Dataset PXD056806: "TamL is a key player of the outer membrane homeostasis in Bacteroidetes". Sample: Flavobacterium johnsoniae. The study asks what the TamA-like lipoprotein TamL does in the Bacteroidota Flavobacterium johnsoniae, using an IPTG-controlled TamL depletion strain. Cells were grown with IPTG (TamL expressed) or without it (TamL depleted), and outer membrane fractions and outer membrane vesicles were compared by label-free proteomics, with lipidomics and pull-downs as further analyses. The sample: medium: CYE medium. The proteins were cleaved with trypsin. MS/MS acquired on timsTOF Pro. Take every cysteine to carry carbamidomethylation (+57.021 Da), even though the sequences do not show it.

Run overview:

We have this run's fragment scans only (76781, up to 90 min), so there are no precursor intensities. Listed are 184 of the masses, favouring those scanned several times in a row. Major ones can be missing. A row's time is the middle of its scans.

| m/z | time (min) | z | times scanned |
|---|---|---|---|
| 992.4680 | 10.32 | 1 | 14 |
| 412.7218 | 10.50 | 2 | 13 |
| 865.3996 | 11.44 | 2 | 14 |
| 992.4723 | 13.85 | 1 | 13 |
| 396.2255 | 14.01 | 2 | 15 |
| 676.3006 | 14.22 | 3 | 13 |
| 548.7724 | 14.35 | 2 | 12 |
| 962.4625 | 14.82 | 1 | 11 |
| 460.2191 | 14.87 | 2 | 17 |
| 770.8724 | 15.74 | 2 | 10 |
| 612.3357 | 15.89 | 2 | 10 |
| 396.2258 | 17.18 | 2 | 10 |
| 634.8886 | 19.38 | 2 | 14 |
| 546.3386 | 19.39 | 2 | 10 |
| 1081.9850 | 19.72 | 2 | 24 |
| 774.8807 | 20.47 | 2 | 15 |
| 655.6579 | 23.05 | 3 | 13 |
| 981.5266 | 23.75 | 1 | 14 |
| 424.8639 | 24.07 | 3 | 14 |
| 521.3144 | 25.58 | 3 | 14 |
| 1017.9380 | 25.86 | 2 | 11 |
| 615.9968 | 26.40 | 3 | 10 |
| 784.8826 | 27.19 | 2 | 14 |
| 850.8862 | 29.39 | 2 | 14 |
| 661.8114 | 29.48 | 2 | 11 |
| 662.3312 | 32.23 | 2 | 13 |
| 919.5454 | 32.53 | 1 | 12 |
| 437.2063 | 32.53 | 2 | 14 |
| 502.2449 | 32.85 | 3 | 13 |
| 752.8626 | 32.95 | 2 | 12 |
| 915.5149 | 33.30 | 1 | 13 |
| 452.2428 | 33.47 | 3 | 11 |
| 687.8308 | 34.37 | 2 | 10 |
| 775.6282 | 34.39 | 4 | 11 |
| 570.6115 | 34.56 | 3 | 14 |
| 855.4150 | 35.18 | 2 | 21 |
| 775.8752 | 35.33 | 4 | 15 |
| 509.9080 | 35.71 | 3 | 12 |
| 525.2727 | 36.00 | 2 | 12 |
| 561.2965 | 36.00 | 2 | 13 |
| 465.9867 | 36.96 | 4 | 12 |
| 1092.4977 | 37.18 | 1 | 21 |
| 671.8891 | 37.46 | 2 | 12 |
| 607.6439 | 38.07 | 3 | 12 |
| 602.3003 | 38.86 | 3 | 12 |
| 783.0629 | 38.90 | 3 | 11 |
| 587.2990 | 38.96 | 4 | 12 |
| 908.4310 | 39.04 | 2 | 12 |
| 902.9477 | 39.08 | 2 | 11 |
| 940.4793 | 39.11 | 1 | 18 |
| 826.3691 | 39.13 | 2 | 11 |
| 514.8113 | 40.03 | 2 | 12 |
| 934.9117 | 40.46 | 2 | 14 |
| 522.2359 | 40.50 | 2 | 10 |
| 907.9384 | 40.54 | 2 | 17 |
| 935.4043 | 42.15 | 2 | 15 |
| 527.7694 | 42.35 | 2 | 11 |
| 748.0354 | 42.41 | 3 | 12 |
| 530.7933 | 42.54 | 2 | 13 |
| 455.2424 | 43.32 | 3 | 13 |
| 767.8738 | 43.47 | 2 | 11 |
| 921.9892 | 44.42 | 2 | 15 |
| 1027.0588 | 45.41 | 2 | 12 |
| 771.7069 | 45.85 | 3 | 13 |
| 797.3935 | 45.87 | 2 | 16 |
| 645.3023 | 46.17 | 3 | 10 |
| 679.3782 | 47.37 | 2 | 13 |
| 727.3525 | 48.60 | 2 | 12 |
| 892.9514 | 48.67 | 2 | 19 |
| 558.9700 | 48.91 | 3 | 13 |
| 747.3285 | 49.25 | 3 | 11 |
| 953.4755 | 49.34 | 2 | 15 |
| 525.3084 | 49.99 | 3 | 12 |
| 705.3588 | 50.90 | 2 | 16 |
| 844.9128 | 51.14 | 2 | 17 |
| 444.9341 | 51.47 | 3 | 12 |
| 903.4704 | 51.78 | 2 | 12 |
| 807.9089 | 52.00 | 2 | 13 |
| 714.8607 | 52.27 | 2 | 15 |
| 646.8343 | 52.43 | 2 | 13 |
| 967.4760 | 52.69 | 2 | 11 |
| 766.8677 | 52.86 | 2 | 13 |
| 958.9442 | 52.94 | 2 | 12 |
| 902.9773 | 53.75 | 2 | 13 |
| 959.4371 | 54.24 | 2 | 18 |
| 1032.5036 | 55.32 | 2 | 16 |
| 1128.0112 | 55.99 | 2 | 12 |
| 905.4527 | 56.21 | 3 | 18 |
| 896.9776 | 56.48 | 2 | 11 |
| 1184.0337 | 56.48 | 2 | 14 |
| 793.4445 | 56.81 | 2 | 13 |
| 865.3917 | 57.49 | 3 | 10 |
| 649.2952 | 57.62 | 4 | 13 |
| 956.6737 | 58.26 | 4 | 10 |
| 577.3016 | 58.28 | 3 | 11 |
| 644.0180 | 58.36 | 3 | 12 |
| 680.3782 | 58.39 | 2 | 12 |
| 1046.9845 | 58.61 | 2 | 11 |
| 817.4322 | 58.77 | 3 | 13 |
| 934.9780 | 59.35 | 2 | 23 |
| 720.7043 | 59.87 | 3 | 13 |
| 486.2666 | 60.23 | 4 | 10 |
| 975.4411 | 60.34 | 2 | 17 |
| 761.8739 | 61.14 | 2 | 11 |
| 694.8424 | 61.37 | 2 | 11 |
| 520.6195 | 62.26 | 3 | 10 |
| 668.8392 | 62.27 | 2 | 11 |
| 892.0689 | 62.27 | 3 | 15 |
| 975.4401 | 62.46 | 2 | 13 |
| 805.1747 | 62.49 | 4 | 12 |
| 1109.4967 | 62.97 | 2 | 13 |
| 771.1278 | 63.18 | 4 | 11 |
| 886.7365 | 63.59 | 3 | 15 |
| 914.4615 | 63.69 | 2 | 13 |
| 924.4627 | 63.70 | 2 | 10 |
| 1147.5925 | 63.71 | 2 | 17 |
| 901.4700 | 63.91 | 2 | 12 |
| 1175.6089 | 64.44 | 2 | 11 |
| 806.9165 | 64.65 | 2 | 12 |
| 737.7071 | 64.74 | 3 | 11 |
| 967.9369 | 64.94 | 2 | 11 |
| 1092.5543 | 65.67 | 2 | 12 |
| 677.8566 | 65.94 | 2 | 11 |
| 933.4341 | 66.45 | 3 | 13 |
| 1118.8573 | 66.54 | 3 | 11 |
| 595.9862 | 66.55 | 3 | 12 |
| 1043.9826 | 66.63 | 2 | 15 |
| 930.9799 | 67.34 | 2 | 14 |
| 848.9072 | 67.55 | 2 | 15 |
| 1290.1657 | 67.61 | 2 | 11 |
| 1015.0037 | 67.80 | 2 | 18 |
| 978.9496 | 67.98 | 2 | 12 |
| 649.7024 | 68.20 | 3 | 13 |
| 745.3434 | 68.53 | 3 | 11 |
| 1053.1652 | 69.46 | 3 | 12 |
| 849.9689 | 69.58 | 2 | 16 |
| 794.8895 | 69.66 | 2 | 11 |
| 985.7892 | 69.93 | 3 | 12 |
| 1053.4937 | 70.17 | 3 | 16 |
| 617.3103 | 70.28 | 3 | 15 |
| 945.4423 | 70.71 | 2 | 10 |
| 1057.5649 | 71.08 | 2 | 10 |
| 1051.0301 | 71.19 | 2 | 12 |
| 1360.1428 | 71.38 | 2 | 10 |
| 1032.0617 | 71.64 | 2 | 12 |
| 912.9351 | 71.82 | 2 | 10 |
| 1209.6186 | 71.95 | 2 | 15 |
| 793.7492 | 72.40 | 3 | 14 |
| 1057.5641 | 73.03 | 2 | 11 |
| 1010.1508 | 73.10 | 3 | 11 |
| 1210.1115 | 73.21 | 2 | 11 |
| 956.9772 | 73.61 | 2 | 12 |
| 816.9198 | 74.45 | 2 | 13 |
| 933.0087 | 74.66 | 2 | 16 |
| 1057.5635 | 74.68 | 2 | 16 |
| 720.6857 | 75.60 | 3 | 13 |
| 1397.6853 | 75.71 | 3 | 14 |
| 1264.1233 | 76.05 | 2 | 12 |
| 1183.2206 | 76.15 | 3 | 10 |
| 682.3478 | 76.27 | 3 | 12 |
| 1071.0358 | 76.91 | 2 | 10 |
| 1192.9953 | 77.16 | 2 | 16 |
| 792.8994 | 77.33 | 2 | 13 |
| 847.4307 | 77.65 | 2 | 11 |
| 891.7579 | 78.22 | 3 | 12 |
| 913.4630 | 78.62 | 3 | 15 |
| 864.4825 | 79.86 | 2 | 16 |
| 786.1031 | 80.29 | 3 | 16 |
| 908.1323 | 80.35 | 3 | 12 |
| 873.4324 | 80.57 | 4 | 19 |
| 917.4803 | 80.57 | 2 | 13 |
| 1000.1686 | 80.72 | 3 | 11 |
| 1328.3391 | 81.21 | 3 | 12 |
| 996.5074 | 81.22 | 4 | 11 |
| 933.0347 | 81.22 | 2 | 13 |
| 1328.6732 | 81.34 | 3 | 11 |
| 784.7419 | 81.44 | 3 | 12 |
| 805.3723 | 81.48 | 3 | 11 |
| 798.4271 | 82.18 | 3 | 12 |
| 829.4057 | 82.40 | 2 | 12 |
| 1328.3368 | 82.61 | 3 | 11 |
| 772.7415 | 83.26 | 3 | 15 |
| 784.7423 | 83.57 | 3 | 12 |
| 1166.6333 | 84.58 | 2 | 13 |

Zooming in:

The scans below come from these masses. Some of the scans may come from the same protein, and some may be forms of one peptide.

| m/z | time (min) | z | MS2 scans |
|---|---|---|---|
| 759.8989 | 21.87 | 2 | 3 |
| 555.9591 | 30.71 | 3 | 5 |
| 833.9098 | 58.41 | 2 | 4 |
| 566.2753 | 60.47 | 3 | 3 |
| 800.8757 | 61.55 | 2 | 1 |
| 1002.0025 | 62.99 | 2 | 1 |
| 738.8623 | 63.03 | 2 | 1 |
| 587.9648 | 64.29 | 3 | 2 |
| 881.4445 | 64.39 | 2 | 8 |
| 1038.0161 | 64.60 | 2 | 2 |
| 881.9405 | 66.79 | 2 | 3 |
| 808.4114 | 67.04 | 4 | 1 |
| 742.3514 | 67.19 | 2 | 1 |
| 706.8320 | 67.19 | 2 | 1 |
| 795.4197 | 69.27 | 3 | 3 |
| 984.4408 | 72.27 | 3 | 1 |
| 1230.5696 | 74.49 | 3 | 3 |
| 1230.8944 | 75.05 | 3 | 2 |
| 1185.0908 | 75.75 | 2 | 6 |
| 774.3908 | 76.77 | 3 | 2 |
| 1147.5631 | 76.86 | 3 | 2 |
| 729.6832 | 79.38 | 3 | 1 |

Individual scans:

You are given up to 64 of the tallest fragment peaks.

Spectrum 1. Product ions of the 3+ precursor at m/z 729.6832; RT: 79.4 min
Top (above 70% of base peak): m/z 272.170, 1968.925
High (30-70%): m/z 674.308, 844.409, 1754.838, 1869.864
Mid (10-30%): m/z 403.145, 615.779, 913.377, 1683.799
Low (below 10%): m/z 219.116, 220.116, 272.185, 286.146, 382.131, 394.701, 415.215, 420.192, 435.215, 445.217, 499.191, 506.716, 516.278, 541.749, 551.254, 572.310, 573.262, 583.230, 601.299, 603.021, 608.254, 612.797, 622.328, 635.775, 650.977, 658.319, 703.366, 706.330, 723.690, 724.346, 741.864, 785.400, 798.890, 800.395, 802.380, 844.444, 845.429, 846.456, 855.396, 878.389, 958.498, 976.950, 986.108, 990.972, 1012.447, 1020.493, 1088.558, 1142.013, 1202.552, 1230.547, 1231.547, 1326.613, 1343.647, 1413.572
Shortlist:
1. FAVDASNLFNEIGLTEGDPR plus a sodium ion in place of a proton (+21.982 Da), site not determined: 90%
Peak labels:
- 219.116: b2
- 272.170: y2
- 403.145: int(TEGD)
- 573.262: y5
- 674.308: y6
- 723.690: precursor-H2O 3+
- 741.864: y13 2+
- 798.890: y14 2+
- 800.395: b8-H2O
- 844.409: y8
- 1020.493: y19 2+
- 1202.552: a11
- 1230.547: b11
- 1326.613: b12-NH3
- 1343.647: b12
- 1683.799: y15
- 1754.838: y16
- 1869.864: y17
- 1968.925: y18

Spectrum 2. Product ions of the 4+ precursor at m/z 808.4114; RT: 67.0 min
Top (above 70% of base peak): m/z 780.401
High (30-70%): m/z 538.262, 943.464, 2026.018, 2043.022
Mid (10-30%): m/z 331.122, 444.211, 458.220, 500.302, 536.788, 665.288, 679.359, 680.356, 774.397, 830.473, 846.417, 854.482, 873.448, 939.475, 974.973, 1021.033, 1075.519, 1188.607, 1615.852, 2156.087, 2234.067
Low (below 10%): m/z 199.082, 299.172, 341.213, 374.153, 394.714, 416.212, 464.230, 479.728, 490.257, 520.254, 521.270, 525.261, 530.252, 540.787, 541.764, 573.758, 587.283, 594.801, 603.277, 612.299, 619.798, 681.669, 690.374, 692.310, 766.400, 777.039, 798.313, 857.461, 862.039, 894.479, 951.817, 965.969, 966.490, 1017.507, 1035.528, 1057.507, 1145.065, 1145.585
Shortlist:
1. FTNQDNKQVLPAYKEVGAGLNYTYNNLR: 60%
Peak labels:
- 299.172: int(GAGL)
- 479.728: b8-H2O 2+
- 520.254: y8-H2O 2+
- 538.262: b9 2+
- 594.801: b10 2+
- 679.359: y5
- 681.669: y18 3+
- 780.401: y6
- 943.464: y7
- 1057.507: y8
- 1075.519: b9
- 1188.607: b10
- 2026.018: y18-NH3
- 2043.022: y18
- 2156.087: y19

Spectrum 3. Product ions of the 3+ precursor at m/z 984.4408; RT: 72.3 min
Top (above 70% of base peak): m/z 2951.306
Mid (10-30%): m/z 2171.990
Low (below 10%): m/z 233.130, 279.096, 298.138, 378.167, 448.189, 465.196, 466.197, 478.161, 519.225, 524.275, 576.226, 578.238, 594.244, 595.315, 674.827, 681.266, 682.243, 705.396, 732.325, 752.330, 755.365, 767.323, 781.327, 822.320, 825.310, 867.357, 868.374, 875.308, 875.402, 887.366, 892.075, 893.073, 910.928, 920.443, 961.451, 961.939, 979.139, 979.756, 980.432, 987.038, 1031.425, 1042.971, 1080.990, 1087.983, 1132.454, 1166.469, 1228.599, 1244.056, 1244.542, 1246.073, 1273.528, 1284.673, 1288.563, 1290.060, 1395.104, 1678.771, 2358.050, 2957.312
Shortlist:
1. YDVSEWSYTAAGNYKFNDNMASYVR: 99%
Peak labels:
- 279.096: b2
- 378.167: b3
- 465.196: b4
- 524.275: y4
- 576.226: b5-H2O
- 594.244: b5
- 595.315: y5
- 867.357: b7
- 868.374: b15 2+
- 875.402: y15 2+
- 910.928: y16 2+
- 961.451: y17 2+
- 1042.971: y18 2+
- 1244.056: y21 2+
- 1273.528: b11
- 1678.771: y14
- 2171.990: y19
- 2358.050: y20

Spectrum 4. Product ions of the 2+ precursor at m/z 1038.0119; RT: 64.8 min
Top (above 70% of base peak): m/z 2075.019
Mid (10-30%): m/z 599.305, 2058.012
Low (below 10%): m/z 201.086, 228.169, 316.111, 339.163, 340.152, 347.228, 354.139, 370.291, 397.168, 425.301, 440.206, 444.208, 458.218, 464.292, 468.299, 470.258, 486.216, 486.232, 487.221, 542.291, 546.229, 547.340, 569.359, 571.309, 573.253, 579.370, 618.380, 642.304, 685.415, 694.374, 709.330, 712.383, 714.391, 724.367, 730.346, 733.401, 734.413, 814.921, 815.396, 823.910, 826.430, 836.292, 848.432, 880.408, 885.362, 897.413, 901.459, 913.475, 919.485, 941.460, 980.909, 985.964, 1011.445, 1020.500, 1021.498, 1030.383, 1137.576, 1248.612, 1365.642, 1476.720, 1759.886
Shortlist:
1. AEDLGILDNNTADDAVTTVK: 99%
Peak labels:
- 201.086: b2
- 228.169: y2-H2O
- 316.111: b3
- 347.228: y3
- 486.216: b5
- 547.340: y5
- 571.309: a6
- 599.305: b6
- 618.380: y6
- 694.374: b7-H2O
- 712.383: b7
- 730.346: y14-NH3 2+
- 733.401: y7
- 814.921: y16-H2O 2+
- 815.396: y16-NH3 2+
- 823.910: y16 2+
- 848.432: y8
- 901.459: y9-H2O
- 919.485: y9
- 941.460: b9
- 1248.612: y12
- 1476.720: y14
- 1759.886: y17

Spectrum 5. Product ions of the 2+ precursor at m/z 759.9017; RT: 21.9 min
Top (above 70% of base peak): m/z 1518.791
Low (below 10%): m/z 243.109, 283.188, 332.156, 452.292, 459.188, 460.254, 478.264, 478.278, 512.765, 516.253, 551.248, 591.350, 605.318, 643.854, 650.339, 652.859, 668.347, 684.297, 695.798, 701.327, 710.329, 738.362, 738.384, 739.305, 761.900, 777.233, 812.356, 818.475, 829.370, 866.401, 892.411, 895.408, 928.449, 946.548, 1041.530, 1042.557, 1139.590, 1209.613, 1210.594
Shortlist:
1. TNQDNKQVLPAYK: 99%
Peak labels:
- 459.188: b4
- 460.254: y4-H2O
- 478.264: y4
- 512.765: b9-NH3 2+
- 591.350: y5
- 605.318: b11 2+
- 684.297: b6-NH3
- 701.327: b6
- 812.356: b7-NH3
- 818.475: y7
- 829.370: b7
- 928.449: b8
- 1041.530: b9
- 1209.613: b11
- 1518.791: precursor

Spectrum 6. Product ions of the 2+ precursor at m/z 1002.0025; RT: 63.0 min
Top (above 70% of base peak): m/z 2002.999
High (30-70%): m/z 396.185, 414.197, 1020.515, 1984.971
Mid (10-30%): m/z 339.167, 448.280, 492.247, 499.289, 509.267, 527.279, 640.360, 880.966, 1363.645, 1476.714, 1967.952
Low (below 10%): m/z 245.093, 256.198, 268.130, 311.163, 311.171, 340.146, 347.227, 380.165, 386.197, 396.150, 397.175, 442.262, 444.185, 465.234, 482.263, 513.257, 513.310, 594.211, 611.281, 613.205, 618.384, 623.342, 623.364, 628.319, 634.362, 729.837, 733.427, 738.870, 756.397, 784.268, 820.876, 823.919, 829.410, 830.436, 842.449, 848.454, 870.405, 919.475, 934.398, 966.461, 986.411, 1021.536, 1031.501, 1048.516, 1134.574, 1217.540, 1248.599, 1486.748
Shortlist:
1. ENLGILDNNTADDAVTTVK: 99%
Peak labels:
- 339.167: b3-H2O
- 340.146: b3-NH3
- 347.227: y3
- 396.185: b4-H2O
- 397.175: b4-NH3
- 414.197: b4
- 448.280: y4
- 499.289: a5
- 509.267: b5-H2O
- 527.279: b5
- 618.384: y6
- 623.342: b6-NH3
- 640.360: b6
- 738.870: y14 2+
- 823.919: y16 2+
- 830.436: y8-H2O
- 919.475: y9
- 966.461: b9-NH3
- 1020.515: y10
- 1134.574: y11
- 1248.599: y12
- 1363.645: y13
- 1476.714: y14
- 2002.999: precursor

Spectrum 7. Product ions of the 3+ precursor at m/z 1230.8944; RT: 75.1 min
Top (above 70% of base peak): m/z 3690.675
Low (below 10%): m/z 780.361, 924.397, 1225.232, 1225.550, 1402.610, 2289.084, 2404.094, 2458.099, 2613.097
Shortlist:
1. LNFTFTVQKPEYDNFTGTNADGSTFDFN(deam)GNTAR: 50%
2. LNFTFTVQKPEYDNFTGTNADGSTFDFNGN(deam)TAR: 10%
The doubt is over which residue is modified.
Peak labels (first sequence):
- 780.361: y7
- 1225.232: precursor-NH3 3+
- 1402.610: y13
- 2289.084: b20
- 2404.094: b21
- 3690.675: precursor

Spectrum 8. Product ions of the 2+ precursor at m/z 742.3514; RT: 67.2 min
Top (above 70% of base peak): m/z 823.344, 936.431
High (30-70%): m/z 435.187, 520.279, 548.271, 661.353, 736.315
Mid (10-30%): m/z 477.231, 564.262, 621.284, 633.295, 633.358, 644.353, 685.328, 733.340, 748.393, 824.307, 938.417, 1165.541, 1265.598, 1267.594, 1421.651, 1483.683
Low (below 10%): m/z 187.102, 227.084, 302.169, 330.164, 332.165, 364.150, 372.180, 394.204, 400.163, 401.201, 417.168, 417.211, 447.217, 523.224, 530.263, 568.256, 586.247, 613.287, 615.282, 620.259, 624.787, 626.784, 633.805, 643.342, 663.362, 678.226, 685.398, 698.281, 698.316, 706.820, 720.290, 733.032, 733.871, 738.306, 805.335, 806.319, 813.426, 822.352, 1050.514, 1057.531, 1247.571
Shortlist:
1. AFTDILSDGSSENK: 99%
Peak labels:
- 330.164: int(TDI)
- 364.150: int(FTD)
- 435.187: b4
- 477.231: y4
- 520.279: a5
- 530.263: b5-H2O
- 548.271: b5
- 564.262: y5
- 621.284: y6
- 624.787: y12-NH3 2+
- 633.295: y12 2+
- 633.358: a6
- 643.342: b6-H2O
- 661.353: b6
- 698.316: y13-NH3 2+
- 706.820: y13 2+
- 733.340: precursor-H2O 2+
- 736.315: y7
- 748.393: b7
- 805.335: y8-H2O
- 806.319: y8-NH3
- 823.344: y8
- 936.431: y9
- 1247.571: y12-H2O
- 1265.598: y12
- 1483.683: precursor

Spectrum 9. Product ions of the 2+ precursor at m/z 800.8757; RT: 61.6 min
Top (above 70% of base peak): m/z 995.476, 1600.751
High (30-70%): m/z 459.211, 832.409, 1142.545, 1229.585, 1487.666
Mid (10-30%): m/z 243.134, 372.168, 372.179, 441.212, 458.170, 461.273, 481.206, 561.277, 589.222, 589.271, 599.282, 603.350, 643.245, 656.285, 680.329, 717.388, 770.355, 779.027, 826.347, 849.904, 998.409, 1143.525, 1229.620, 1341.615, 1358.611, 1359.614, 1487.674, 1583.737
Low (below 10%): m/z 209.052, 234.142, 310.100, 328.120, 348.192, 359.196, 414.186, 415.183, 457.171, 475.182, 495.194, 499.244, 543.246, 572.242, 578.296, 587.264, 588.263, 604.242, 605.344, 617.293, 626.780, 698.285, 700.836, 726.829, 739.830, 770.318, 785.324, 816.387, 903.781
Shortlist:
1. IEESFYDNAANLSK: 99%
Peak labels:
- 234.142: y2
- 243.134: b2
- 359.196: y7 2+
- 372.179: b3
- 459.211: b4
- 461.273: y4
- 588.263: b5-H2O
- 603.350: y6
- 717.388: y7
- 832.409: y8
- 995.476: y9
- 998.409: b8
- 1142.545: y10
- 1229.585: y11
- 1341.615: y12-NH3
- 1358.611: y12
- 1359.614: y12 iso1
- 1487.666: y13
- 1600.751: precursor

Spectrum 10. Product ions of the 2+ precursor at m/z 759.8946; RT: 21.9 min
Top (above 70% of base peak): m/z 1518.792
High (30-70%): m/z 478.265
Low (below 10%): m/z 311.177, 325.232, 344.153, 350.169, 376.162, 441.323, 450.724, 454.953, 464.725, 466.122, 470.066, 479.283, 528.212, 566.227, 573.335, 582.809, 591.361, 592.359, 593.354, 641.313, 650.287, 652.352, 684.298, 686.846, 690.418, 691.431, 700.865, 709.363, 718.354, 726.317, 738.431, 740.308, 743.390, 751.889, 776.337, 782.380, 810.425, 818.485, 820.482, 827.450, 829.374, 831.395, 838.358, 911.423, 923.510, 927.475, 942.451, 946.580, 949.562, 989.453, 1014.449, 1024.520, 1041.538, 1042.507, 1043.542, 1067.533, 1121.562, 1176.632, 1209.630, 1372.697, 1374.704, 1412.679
Same precursor as scan 5 and at about the same time. Shared peaks include that scan's b7, b9, b11, y4, y5 and y7.
Shortlist:
1. TNQDNKQVLPAYK: 90%
Peak labels:
- 344.153: b3
- 464.725: b8 2+
- 478.265: y4
- 591.361: y5
- 652.352: y11 2+
- 684.298: b6-NH3
- 686.846: b12 2+
- 690.418: y6
- 700.865: y12-NH3 2+
- 709.363: y12 2+
- 818.485: y7
- 829.374: b7
- 911.423: b8-NH3
- 946.580: y8
- 1024.520: b9-NH3
- 1041.538: b9
- 1121.562: b10-NH3
- 1209.630: b11
- 1372.697: b12
- 1518.792: precursor

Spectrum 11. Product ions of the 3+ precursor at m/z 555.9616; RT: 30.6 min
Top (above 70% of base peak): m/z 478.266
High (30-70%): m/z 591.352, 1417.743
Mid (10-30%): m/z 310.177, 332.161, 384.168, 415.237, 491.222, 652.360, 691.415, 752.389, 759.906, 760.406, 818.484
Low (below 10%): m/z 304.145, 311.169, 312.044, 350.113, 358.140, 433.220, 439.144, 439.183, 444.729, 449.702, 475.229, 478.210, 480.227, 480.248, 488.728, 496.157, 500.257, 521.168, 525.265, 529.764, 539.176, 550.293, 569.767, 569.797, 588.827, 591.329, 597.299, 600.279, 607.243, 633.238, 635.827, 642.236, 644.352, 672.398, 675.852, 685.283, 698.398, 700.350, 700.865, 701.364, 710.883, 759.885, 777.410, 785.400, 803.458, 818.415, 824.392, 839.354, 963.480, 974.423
Against scan 5, this peptide measures about 147.07 Da heavier. Shared peaks include that scan's y4, y5 and y7.
Shortlist:
1. FTNQDNKQVLPAYK: 99%
Peak labels:
- 310.177: y2
- 332.161: int(PAY)
- 478.266: y4
- 488.728: b8 2+
- 491.222: b4
- 550.293: precursor-NH3 3+
- 591.352: y5
- 652.360: y11 2+
- 700.865: y12-NH3 2+
- 701.364: y12-NH3 2+ iso1
- 759.906: y13 2+
- 760.406: y13 2+ iso1
- 818.484: y7
- 1417.743: y12

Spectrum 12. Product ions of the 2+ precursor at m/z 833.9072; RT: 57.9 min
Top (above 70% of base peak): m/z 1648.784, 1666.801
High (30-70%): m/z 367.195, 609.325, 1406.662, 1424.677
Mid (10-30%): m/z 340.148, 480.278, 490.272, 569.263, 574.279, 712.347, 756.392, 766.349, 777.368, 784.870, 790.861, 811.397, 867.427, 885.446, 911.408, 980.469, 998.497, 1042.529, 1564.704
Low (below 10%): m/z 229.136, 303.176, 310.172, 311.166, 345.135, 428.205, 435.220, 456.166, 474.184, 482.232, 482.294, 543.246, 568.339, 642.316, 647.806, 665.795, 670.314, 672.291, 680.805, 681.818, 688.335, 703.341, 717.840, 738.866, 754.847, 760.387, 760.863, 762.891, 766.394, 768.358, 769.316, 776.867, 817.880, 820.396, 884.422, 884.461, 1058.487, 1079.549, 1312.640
Shortlist: unassigned

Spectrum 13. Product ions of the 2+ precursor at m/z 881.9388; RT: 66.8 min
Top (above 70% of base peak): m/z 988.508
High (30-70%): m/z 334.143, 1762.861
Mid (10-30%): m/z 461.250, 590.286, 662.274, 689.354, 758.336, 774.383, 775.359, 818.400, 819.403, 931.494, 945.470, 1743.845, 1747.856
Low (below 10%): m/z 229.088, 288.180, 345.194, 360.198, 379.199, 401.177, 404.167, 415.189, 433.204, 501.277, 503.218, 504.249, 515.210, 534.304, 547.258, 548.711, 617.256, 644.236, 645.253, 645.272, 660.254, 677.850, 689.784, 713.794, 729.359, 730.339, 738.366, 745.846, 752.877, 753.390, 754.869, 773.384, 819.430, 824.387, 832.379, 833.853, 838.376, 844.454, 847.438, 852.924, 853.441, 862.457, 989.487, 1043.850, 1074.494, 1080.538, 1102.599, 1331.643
Shortlist:
1. FADVN(deam)NIGLEVETNAR: 70%
2. FADVNN(deam)IGLEVETNAR: 25%
The doubt is over which residue is modified.
Peak labels (first sequence):
- 334.143: b3
- 360.198: y3
- 433.204: b4
- 461.250: y4
- 590.286: y5
- 645.253: b6-NH3
- 662.274: b6
- 689.354: y6
- 758.336: b7-NH3
- 775.359: b7
- 818.400: y7
- 832.379: b8
- 931.494: y8
- 945.470: b9
- 988.508: y9
- 1074.494: b10
- 1762.861: precursor

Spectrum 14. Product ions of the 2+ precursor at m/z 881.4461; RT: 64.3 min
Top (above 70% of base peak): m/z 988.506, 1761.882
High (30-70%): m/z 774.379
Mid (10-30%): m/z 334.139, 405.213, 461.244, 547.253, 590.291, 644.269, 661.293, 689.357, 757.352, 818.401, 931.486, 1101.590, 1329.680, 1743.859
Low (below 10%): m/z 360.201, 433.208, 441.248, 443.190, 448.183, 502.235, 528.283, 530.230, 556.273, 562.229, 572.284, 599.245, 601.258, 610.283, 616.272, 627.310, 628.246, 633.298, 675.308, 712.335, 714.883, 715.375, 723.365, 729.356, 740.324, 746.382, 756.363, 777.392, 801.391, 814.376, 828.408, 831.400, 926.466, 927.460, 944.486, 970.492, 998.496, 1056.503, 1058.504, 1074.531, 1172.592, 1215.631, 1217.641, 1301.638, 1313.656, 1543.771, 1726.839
Shortlist:
1. FADVNNIGLEVETNAR: 99%
Peak labels:
- 334.139: b3
- 360.201: y3
- 405.213: a4
- 433.208: b4
- 441.248: int(VNNI)
- 443.190: int(DVNN)
- 461.244: y4
- 530.230: b5-NH3
- 547.253: b5
- 572.284: y5-H2O
- 590.291: y5
- 633.298: a6
- 644.269: b6-NH3
- 661.293: b6
- 689.357: y6
- 714.883: y13 2+
- 746.382: a7
- 756.363: b7-H2O
- 757.352: b7-NH3
- 774.379: b7
- 814.376: b8-NH3
- 818.401: y7
- 831.400: b8
- 926.466: b9-H2O
- 927.460: b9-NH3
- 931.486: y8
- 944.486: b9
- 970.492: y9-H2O
- 988.506: y9
- 1056.503: b10-NH3
- 1101.590: y10
- 1172.592: b11
- 1215.631: y11
- 1301.638: b12
- 1329.680: y12
- 1543.771: y14
- 1761.882: precursor

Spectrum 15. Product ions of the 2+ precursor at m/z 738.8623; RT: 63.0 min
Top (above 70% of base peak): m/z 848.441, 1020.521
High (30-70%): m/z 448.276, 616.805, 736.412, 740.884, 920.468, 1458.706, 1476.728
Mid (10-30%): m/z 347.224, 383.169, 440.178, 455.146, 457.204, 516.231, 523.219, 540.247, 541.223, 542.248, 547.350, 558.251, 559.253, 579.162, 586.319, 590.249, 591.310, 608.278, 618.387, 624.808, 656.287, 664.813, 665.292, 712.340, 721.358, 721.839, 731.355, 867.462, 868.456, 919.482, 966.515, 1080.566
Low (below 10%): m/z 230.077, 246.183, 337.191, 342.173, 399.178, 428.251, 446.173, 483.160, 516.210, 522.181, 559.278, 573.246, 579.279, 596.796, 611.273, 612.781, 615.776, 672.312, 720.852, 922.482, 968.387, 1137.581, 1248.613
Relative to scan 6, this peptide measures about 526.28 Da lighter. Shared peaks include scan 6's y3, y4, y6, y9, y10 and y12.
Shortlist:
1. LDNNTADDAVTTVK: 99%
Peak labels:
- 246.183: y2
- 347.224: y3
- 440.178: b4-NH3
- 448.276: y4
- 457.204: b4
- 540.247: b5-H2O
- 541.223: b5-NH3
- 547.350: y5
- 558.251: b5
- 559.278: y11-NH3 2+
- 611.273: b6-H2O
- 618.387: y6
- 624.808: y12 2+
- 848.441: y8
- 919.482: y9
- 1020.521: y10
- 1248.613: y12
- 1476.728: precursor

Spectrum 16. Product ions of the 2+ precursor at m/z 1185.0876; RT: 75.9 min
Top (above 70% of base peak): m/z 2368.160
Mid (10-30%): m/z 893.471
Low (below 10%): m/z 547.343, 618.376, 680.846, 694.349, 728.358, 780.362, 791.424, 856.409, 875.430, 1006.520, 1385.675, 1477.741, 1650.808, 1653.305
Relative to scan 4, the neutral mass is about 294.15 Da heavier. Recurring here: scan 4's y5 and y6. Shifted by that mass: that scan's b5 to 780.362 (b7 here), b7 to 1006.520 (b9 here).
Shortlist:
1. FFAEDLGILDNNTADDAVTTVK: 60%
Peak labels:
- 547.343: y5
- 618.376: y6
- 780.362: b7
- 875.430: b8-H2O
- 1006.520: b9

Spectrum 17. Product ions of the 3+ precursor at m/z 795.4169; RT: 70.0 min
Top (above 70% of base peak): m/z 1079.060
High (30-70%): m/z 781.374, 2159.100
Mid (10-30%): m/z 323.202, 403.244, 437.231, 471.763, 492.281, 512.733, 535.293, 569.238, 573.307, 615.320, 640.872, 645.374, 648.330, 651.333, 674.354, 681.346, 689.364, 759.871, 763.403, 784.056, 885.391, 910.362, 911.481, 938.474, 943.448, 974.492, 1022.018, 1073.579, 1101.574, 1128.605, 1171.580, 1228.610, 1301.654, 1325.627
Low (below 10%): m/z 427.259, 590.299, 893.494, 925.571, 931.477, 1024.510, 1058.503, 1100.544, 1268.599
Shortlist:
1. QVLPAYKEVGAGLN(deam)YTYNNLR: 35%
2. QVLPAYKEVGAGLNYTYN(deam)NLR: 30%
3. QVLPAYKEVGAGLNYTYNN(deam)LR: 20%
The doubt is over which residue is modified.
Peak labels (first sequence):
- 492.281: b5-NH3
- 938.474: y16 2+
- 1058.503: y8
- 1079.060: y19 2+
- 1128.605: y20 2+
- 1171.580: y9
- 1228.610: y10

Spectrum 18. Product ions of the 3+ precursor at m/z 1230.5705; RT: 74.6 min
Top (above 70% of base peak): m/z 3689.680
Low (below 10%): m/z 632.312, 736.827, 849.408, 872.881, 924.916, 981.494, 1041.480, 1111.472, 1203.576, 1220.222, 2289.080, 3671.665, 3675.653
Shortlist:
1. LNFTFTVQKPEYDNFTGTNADGSTFDFNGNTAR: 60%
Peak labels:
- 632.312: y6
- 736.827: y14 2+
- 849.408: b14 2+
- 872.881: y17 2+
- 1041.480: y9
- 1111.472: y21 2+
- 2289.080: b20
- 3689.680: precursor

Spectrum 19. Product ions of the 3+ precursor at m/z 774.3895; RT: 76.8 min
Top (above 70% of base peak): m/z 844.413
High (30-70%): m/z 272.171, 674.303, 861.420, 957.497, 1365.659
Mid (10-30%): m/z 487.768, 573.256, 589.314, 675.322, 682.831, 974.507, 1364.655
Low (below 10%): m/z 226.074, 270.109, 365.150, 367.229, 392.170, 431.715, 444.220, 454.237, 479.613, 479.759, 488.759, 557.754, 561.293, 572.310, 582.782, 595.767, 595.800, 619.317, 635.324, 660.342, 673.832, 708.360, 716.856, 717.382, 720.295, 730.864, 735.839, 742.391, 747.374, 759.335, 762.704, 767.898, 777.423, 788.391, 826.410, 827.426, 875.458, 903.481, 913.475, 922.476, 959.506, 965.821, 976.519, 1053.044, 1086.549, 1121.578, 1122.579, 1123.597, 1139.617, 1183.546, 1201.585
Compared with scan 1, the neutral mass is about 134.12 Da heavier. The peaks in common include scan 1's y2, y5, y6 and y8. Moved by the same mass: scan 1's b11 to 1364.655 (b12 here).
Shortlist:
1. RFAVDASNLFNEIGLTEGDPR: 99%
Peak labels:
- 270.109: int(GDP)
- 272.171: y2
- 444.220: y4
- 561.293: b10 2+
- 573.256: y5
- 589.314: b5
- 660.342: b6
- 673.832: b12-H2O 2+
- 674.303: y6
- 682.831: b12 2+
- 730.864: y13 2+
- 747.374: b7
- 767.898: b14 2+
- 826.410: y8-H2O
- 844.413: y8
- 861.420: b8
- 957.497: y9
- 974.507: b9
- 1086.549: y10
- 1121.578: b10
- 1183.546: y11-NH3
- 1364.655: b12

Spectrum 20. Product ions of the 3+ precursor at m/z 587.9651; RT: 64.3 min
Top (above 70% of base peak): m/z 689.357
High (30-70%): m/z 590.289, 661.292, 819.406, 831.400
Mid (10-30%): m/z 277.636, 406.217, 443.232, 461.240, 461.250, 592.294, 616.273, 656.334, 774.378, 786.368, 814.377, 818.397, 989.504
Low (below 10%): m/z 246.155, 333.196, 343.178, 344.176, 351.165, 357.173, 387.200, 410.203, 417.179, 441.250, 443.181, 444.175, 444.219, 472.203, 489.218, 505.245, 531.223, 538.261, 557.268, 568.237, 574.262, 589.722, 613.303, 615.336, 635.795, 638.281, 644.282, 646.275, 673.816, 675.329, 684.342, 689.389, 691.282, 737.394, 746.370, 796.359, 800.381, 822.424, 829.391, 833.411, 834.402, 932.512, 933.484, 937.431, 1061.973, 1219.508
Same neutral mass as scan 14, at another charge and at about the same time. Shared peaks include that scan's b6, b7, b8, y4, y5, y6 and y7.
Shortlist:
1. FADVNNIGLEVETNAR: 99%
Peak labels:
- 246.155: y2
- 443.232: y4-H2O
- 444.219: y4-NH3
- 461.250: y4
- 590.289: y5
- 656.334: y12-H2O 2+
- 661.292: b6
- 689.357: y6
- 774.378: b7
- 800.381: y7-H2O
- 814.377: b8-NH3
- 818.397: y7
- 831.400: b8

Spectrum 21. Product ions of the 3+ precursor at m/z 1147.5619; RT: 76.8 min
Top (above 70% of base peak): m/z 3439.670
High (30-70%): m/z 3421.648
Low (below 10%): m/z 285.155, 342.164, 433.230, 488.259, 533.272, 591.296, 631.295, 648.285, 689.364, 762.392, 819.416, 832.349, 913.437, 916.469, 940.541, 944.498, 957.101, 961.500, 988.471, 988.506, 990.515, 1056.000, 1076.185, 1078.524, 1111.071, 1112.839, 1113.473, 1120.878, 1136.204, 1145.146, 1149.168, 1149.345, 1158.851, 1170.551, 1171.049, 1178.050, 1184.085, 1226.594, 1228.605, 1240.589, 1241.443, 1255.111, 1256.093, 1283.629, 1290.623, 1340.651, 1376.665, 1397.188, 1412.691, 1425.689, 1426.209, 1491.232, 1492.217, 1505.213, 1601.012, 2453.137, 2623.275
Shortlist:
1. NVAFTDILSDGSSENKFADVNN(deam)IGLEVETNAR: 45%
2. NVAFTDILSDGSSENKFADVN(deam)NIGLEVETNAR: 35%
The doubt is over which residue is modified.
Peak labels (first sequence):
- 285.155: b3
- 533.272: b5
- 689.364: y6
- 913.437: b17 2+
- 961.500: b9
- 988.506: y9
- 1056.000: b20 2+
- 1170.551: b22 2+
- 1171.049: b22 2+ iso1
- 1240.589: y23 2+
- 1340.651: y25 2+
- 1376.665: b26 2+
- 1397.188: y26 2+
- 1412.691: y13-NH3
- 1426.209: b27 2+
- 1505.213: y28 2+
- 2453.137: b23
- 2623.275: b25

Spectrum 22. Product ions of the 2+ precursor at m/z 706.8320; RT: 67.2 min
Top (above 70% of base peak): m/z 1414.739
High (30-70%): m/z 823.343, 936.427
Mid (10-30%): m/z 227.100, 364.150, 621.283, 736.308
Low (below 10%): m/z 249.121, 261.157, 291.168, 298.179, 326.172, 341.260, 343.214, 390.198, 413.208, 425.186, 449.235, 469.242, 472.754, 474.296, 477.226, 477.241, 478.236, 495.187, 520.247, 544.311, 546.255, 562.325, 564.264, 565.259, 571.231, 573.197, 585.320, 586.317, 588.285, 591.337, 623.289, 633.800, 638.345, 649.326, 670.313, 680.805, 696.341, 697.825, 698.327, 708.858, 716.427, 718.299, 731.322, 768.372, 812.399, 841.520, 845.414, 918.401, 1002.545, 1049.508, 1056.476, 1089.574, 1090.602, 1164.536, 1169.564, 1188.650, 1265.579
Against scan 8, the neutral mass is about 71.04 Da lighter. Shared peaks include scan 8's y4, y5, y6, y7, y8 and y12. Moved by the same mass: scan 8's b4 to 364.150 (b3 here), b5 to 477.241 (b4 here).
Shortlist:
1. FTDILSDGSSENK: 99%
Peak labels:
- 249.121: b2
- 261.157: y2
- 364.150: b3
- 390.198: y3
- 449.235: a4
- 477.226: y4
- 477.241: b4
- 546.255: y5-H2O
- 564.264: y5
- 621.283: y6
- 697.825: precursor-H2O 2+
- 698.327: precursor-NH3 2+
- 718.299: y7-H2O
- 736.308: y7
- 823.343: y8
- 918.401: y9-H2O
- 936.427: b9
- 1049.508: y10
- 1164.536: y11
- 1265.579: y12

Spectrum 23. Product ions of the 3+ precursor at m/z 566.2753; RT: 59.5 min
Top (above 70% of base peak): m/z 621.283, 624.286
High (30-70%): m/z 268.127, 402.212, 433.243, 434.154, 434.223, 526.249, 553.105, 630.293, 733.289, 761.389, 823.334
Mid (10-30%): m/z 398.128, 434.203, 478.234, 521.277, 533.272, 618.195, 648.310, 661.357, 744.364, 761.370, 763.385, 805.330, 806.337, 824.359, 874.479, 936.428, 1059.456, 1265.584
Compared with scan 8, this peptide measures about 213.12 Da heavier. Recurring here: that scan's y6, y8, y9 and y12. Moved by the same mass: scan 8's b4 to 648.310 (b6 here), b5 to 761.389 (b7 here), b6 to 874.479 (b8 here).
Shortlist:
1. NVAFTDILSDGSSENK: 90%
Peak labels:
- 268.127: b3-NH3
- 533.272: b5
- 621.283: y6
- 624.286: y12-H2O 2+
- 630.293: b6-H2O
- 648.310: b6
- 744.364: b7-NH3
- 761.389: b7
- 805.330: y8-H2O
- 823.334: y8
- 874.479: b8
- 936.428: y9
- 1265.584: y12

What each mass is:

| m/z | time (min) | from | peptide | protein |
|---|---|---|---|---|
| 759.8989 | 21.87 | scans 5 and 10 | TNQDNKQVLPAYK | Outer membrane receptor proteins, mostly Fe transport (A0A1M5H4G5) |
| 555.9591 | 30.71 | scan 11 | FTNQDNKQVLPAYK | Outer membrane receptor proteins, mostly Fe transport (A0A1M5H4G5) |
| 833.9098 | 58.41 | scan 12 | unassigned | - |
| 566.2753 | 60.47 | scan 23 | NVAFTDILSDGSSENK | Outer membrane receptor proteins, mostly Fe transport (A0A1M5H4G5) |
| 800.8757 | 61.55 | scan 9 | IEESFYDNAANLSK | Outer membrane receptor proteins, mostly Fe transport (A0A1M5H4G5) |
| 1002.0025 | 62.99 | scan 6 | ENLGILDNNTADDAVTTVK | Outer membrane receptor proteins, mostly Fe transport (A0A1M5H4G5) |
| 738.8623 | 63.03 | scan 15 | LDNNTADDAVTTVK | Outer membrane receptor proteins, mostly Fe transport (A0A1M5H4G5) |
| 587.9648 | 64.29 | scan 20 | FADVNNIGLEVETNAR | Outer membrane receptor proteins, mostly Fe transport (A0A1M5H4G5) |
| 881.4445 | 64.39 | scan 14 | FADVNNIGLEVETNAR | Outer membrane receptor proteins, mostly Fe transport (A0A1M5H4G5) |
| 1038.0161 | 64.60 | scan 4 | AEDLGILDNNTADDAVTTVK | Outer membrane receptor proteins, mostly Fe transport (A0A1M5H4G5) (or a close relative) |
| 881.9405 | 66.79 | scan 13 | FADVN(deam)NIGLEVETNAR (site uncertain) | Outer membrane receptor proteins, mostly Fe transport (A0A1M5H4G5) |
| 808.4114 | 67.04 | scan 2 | FTNQDNKQVLPAYKEVGAGLNYTYNNLR (uncertain) | Outer membrane receptor proteins, mostly Fe transport (A0A1M5H4G5), if the peptide is right |
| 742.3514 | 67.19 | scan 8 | AFTDILSDGSSENK | Outer membrane receptor proteins, mostly Fe transport (A0A1M5H4G5) |
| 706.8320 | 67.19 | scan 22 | FTDILSDGSSENK | Outer membrane receptor proteins, mostly Fe transport (A0A1M5H4G5) |
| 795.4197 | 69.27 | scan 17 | QVLPAYKEVGAGLN(deam)YTYNNLR (site uncertain) | Outer membrane receptor proteins, mostly Fe transport (A0A1M5H4G5) |
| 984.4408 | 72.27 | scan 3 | YDVSEWSYTAAGNYKFNDNMASYVR | Outer membrane receptor proteins, mostly Fe transport (A0A1M5H4G5) |
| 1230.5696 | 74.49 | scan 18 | LNFTFTVQKPEYDNFTGTNADGSTFDFNGNTAR (uncertain) | Outer membrane receptor proteins, mostly Fe transport (A0A1M5H4G5), if the peptide is right |
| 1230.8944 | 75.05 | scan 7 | LNFTFTVQKPEYDNFTGTNADGSTFDFN(deam)GNTAR (only a guess) | Outer membrane receptor proteins, mostly Fe transport (A0A1M5H4G5), if the peptide is right |
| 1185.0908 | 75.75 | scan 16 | FFAEDLGILDNNTADDAVTTVK (uncertain) | Outer membrane receptor proteins, mostly Fe transport (A0A1M5H4G5) (or a close relative), if the peptide is right |
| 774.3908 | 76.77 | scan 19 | RFAVDASNLFNEIGLTEGDPR | Outer membrane receptor proteins, mostly Fe transport (A0A1M5H4G5) |
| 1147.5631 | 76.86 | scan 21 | NVAFTDILSDGSSENKFADVNN(deam)IGLEVETNAR (site uncertain) | Outer membrane receptor proteins, mostly Fe transport (A0A1M5H4G5) |
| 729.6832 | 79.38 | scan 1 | FAVDASNLFNEIGLTEGDPR, carrying a sodium ion in place of a proton (+21.982 Da) at an undetermined site | Outer membrane receptor proteins, mostly Fe transport (A0A1M5H4G5) |

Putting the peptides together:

- Scans 1, 3, 4, 5, 6, 8, 9, 10, 11, 13, 14, 15, 17, 19, 20, 21, 22 and 23: 15 peptides of Outer membrane receptor proteins, mostly Fe transport (SAMN05444388_101690, A0A1M5H4G5). These scans cover residues 596-615, 624-648, 657-670, 703-734 and 804-851 of its 879 residues. 1 of the peptides could also come from a close relative. Scans 2, 7, 16 and 18 may belong here too.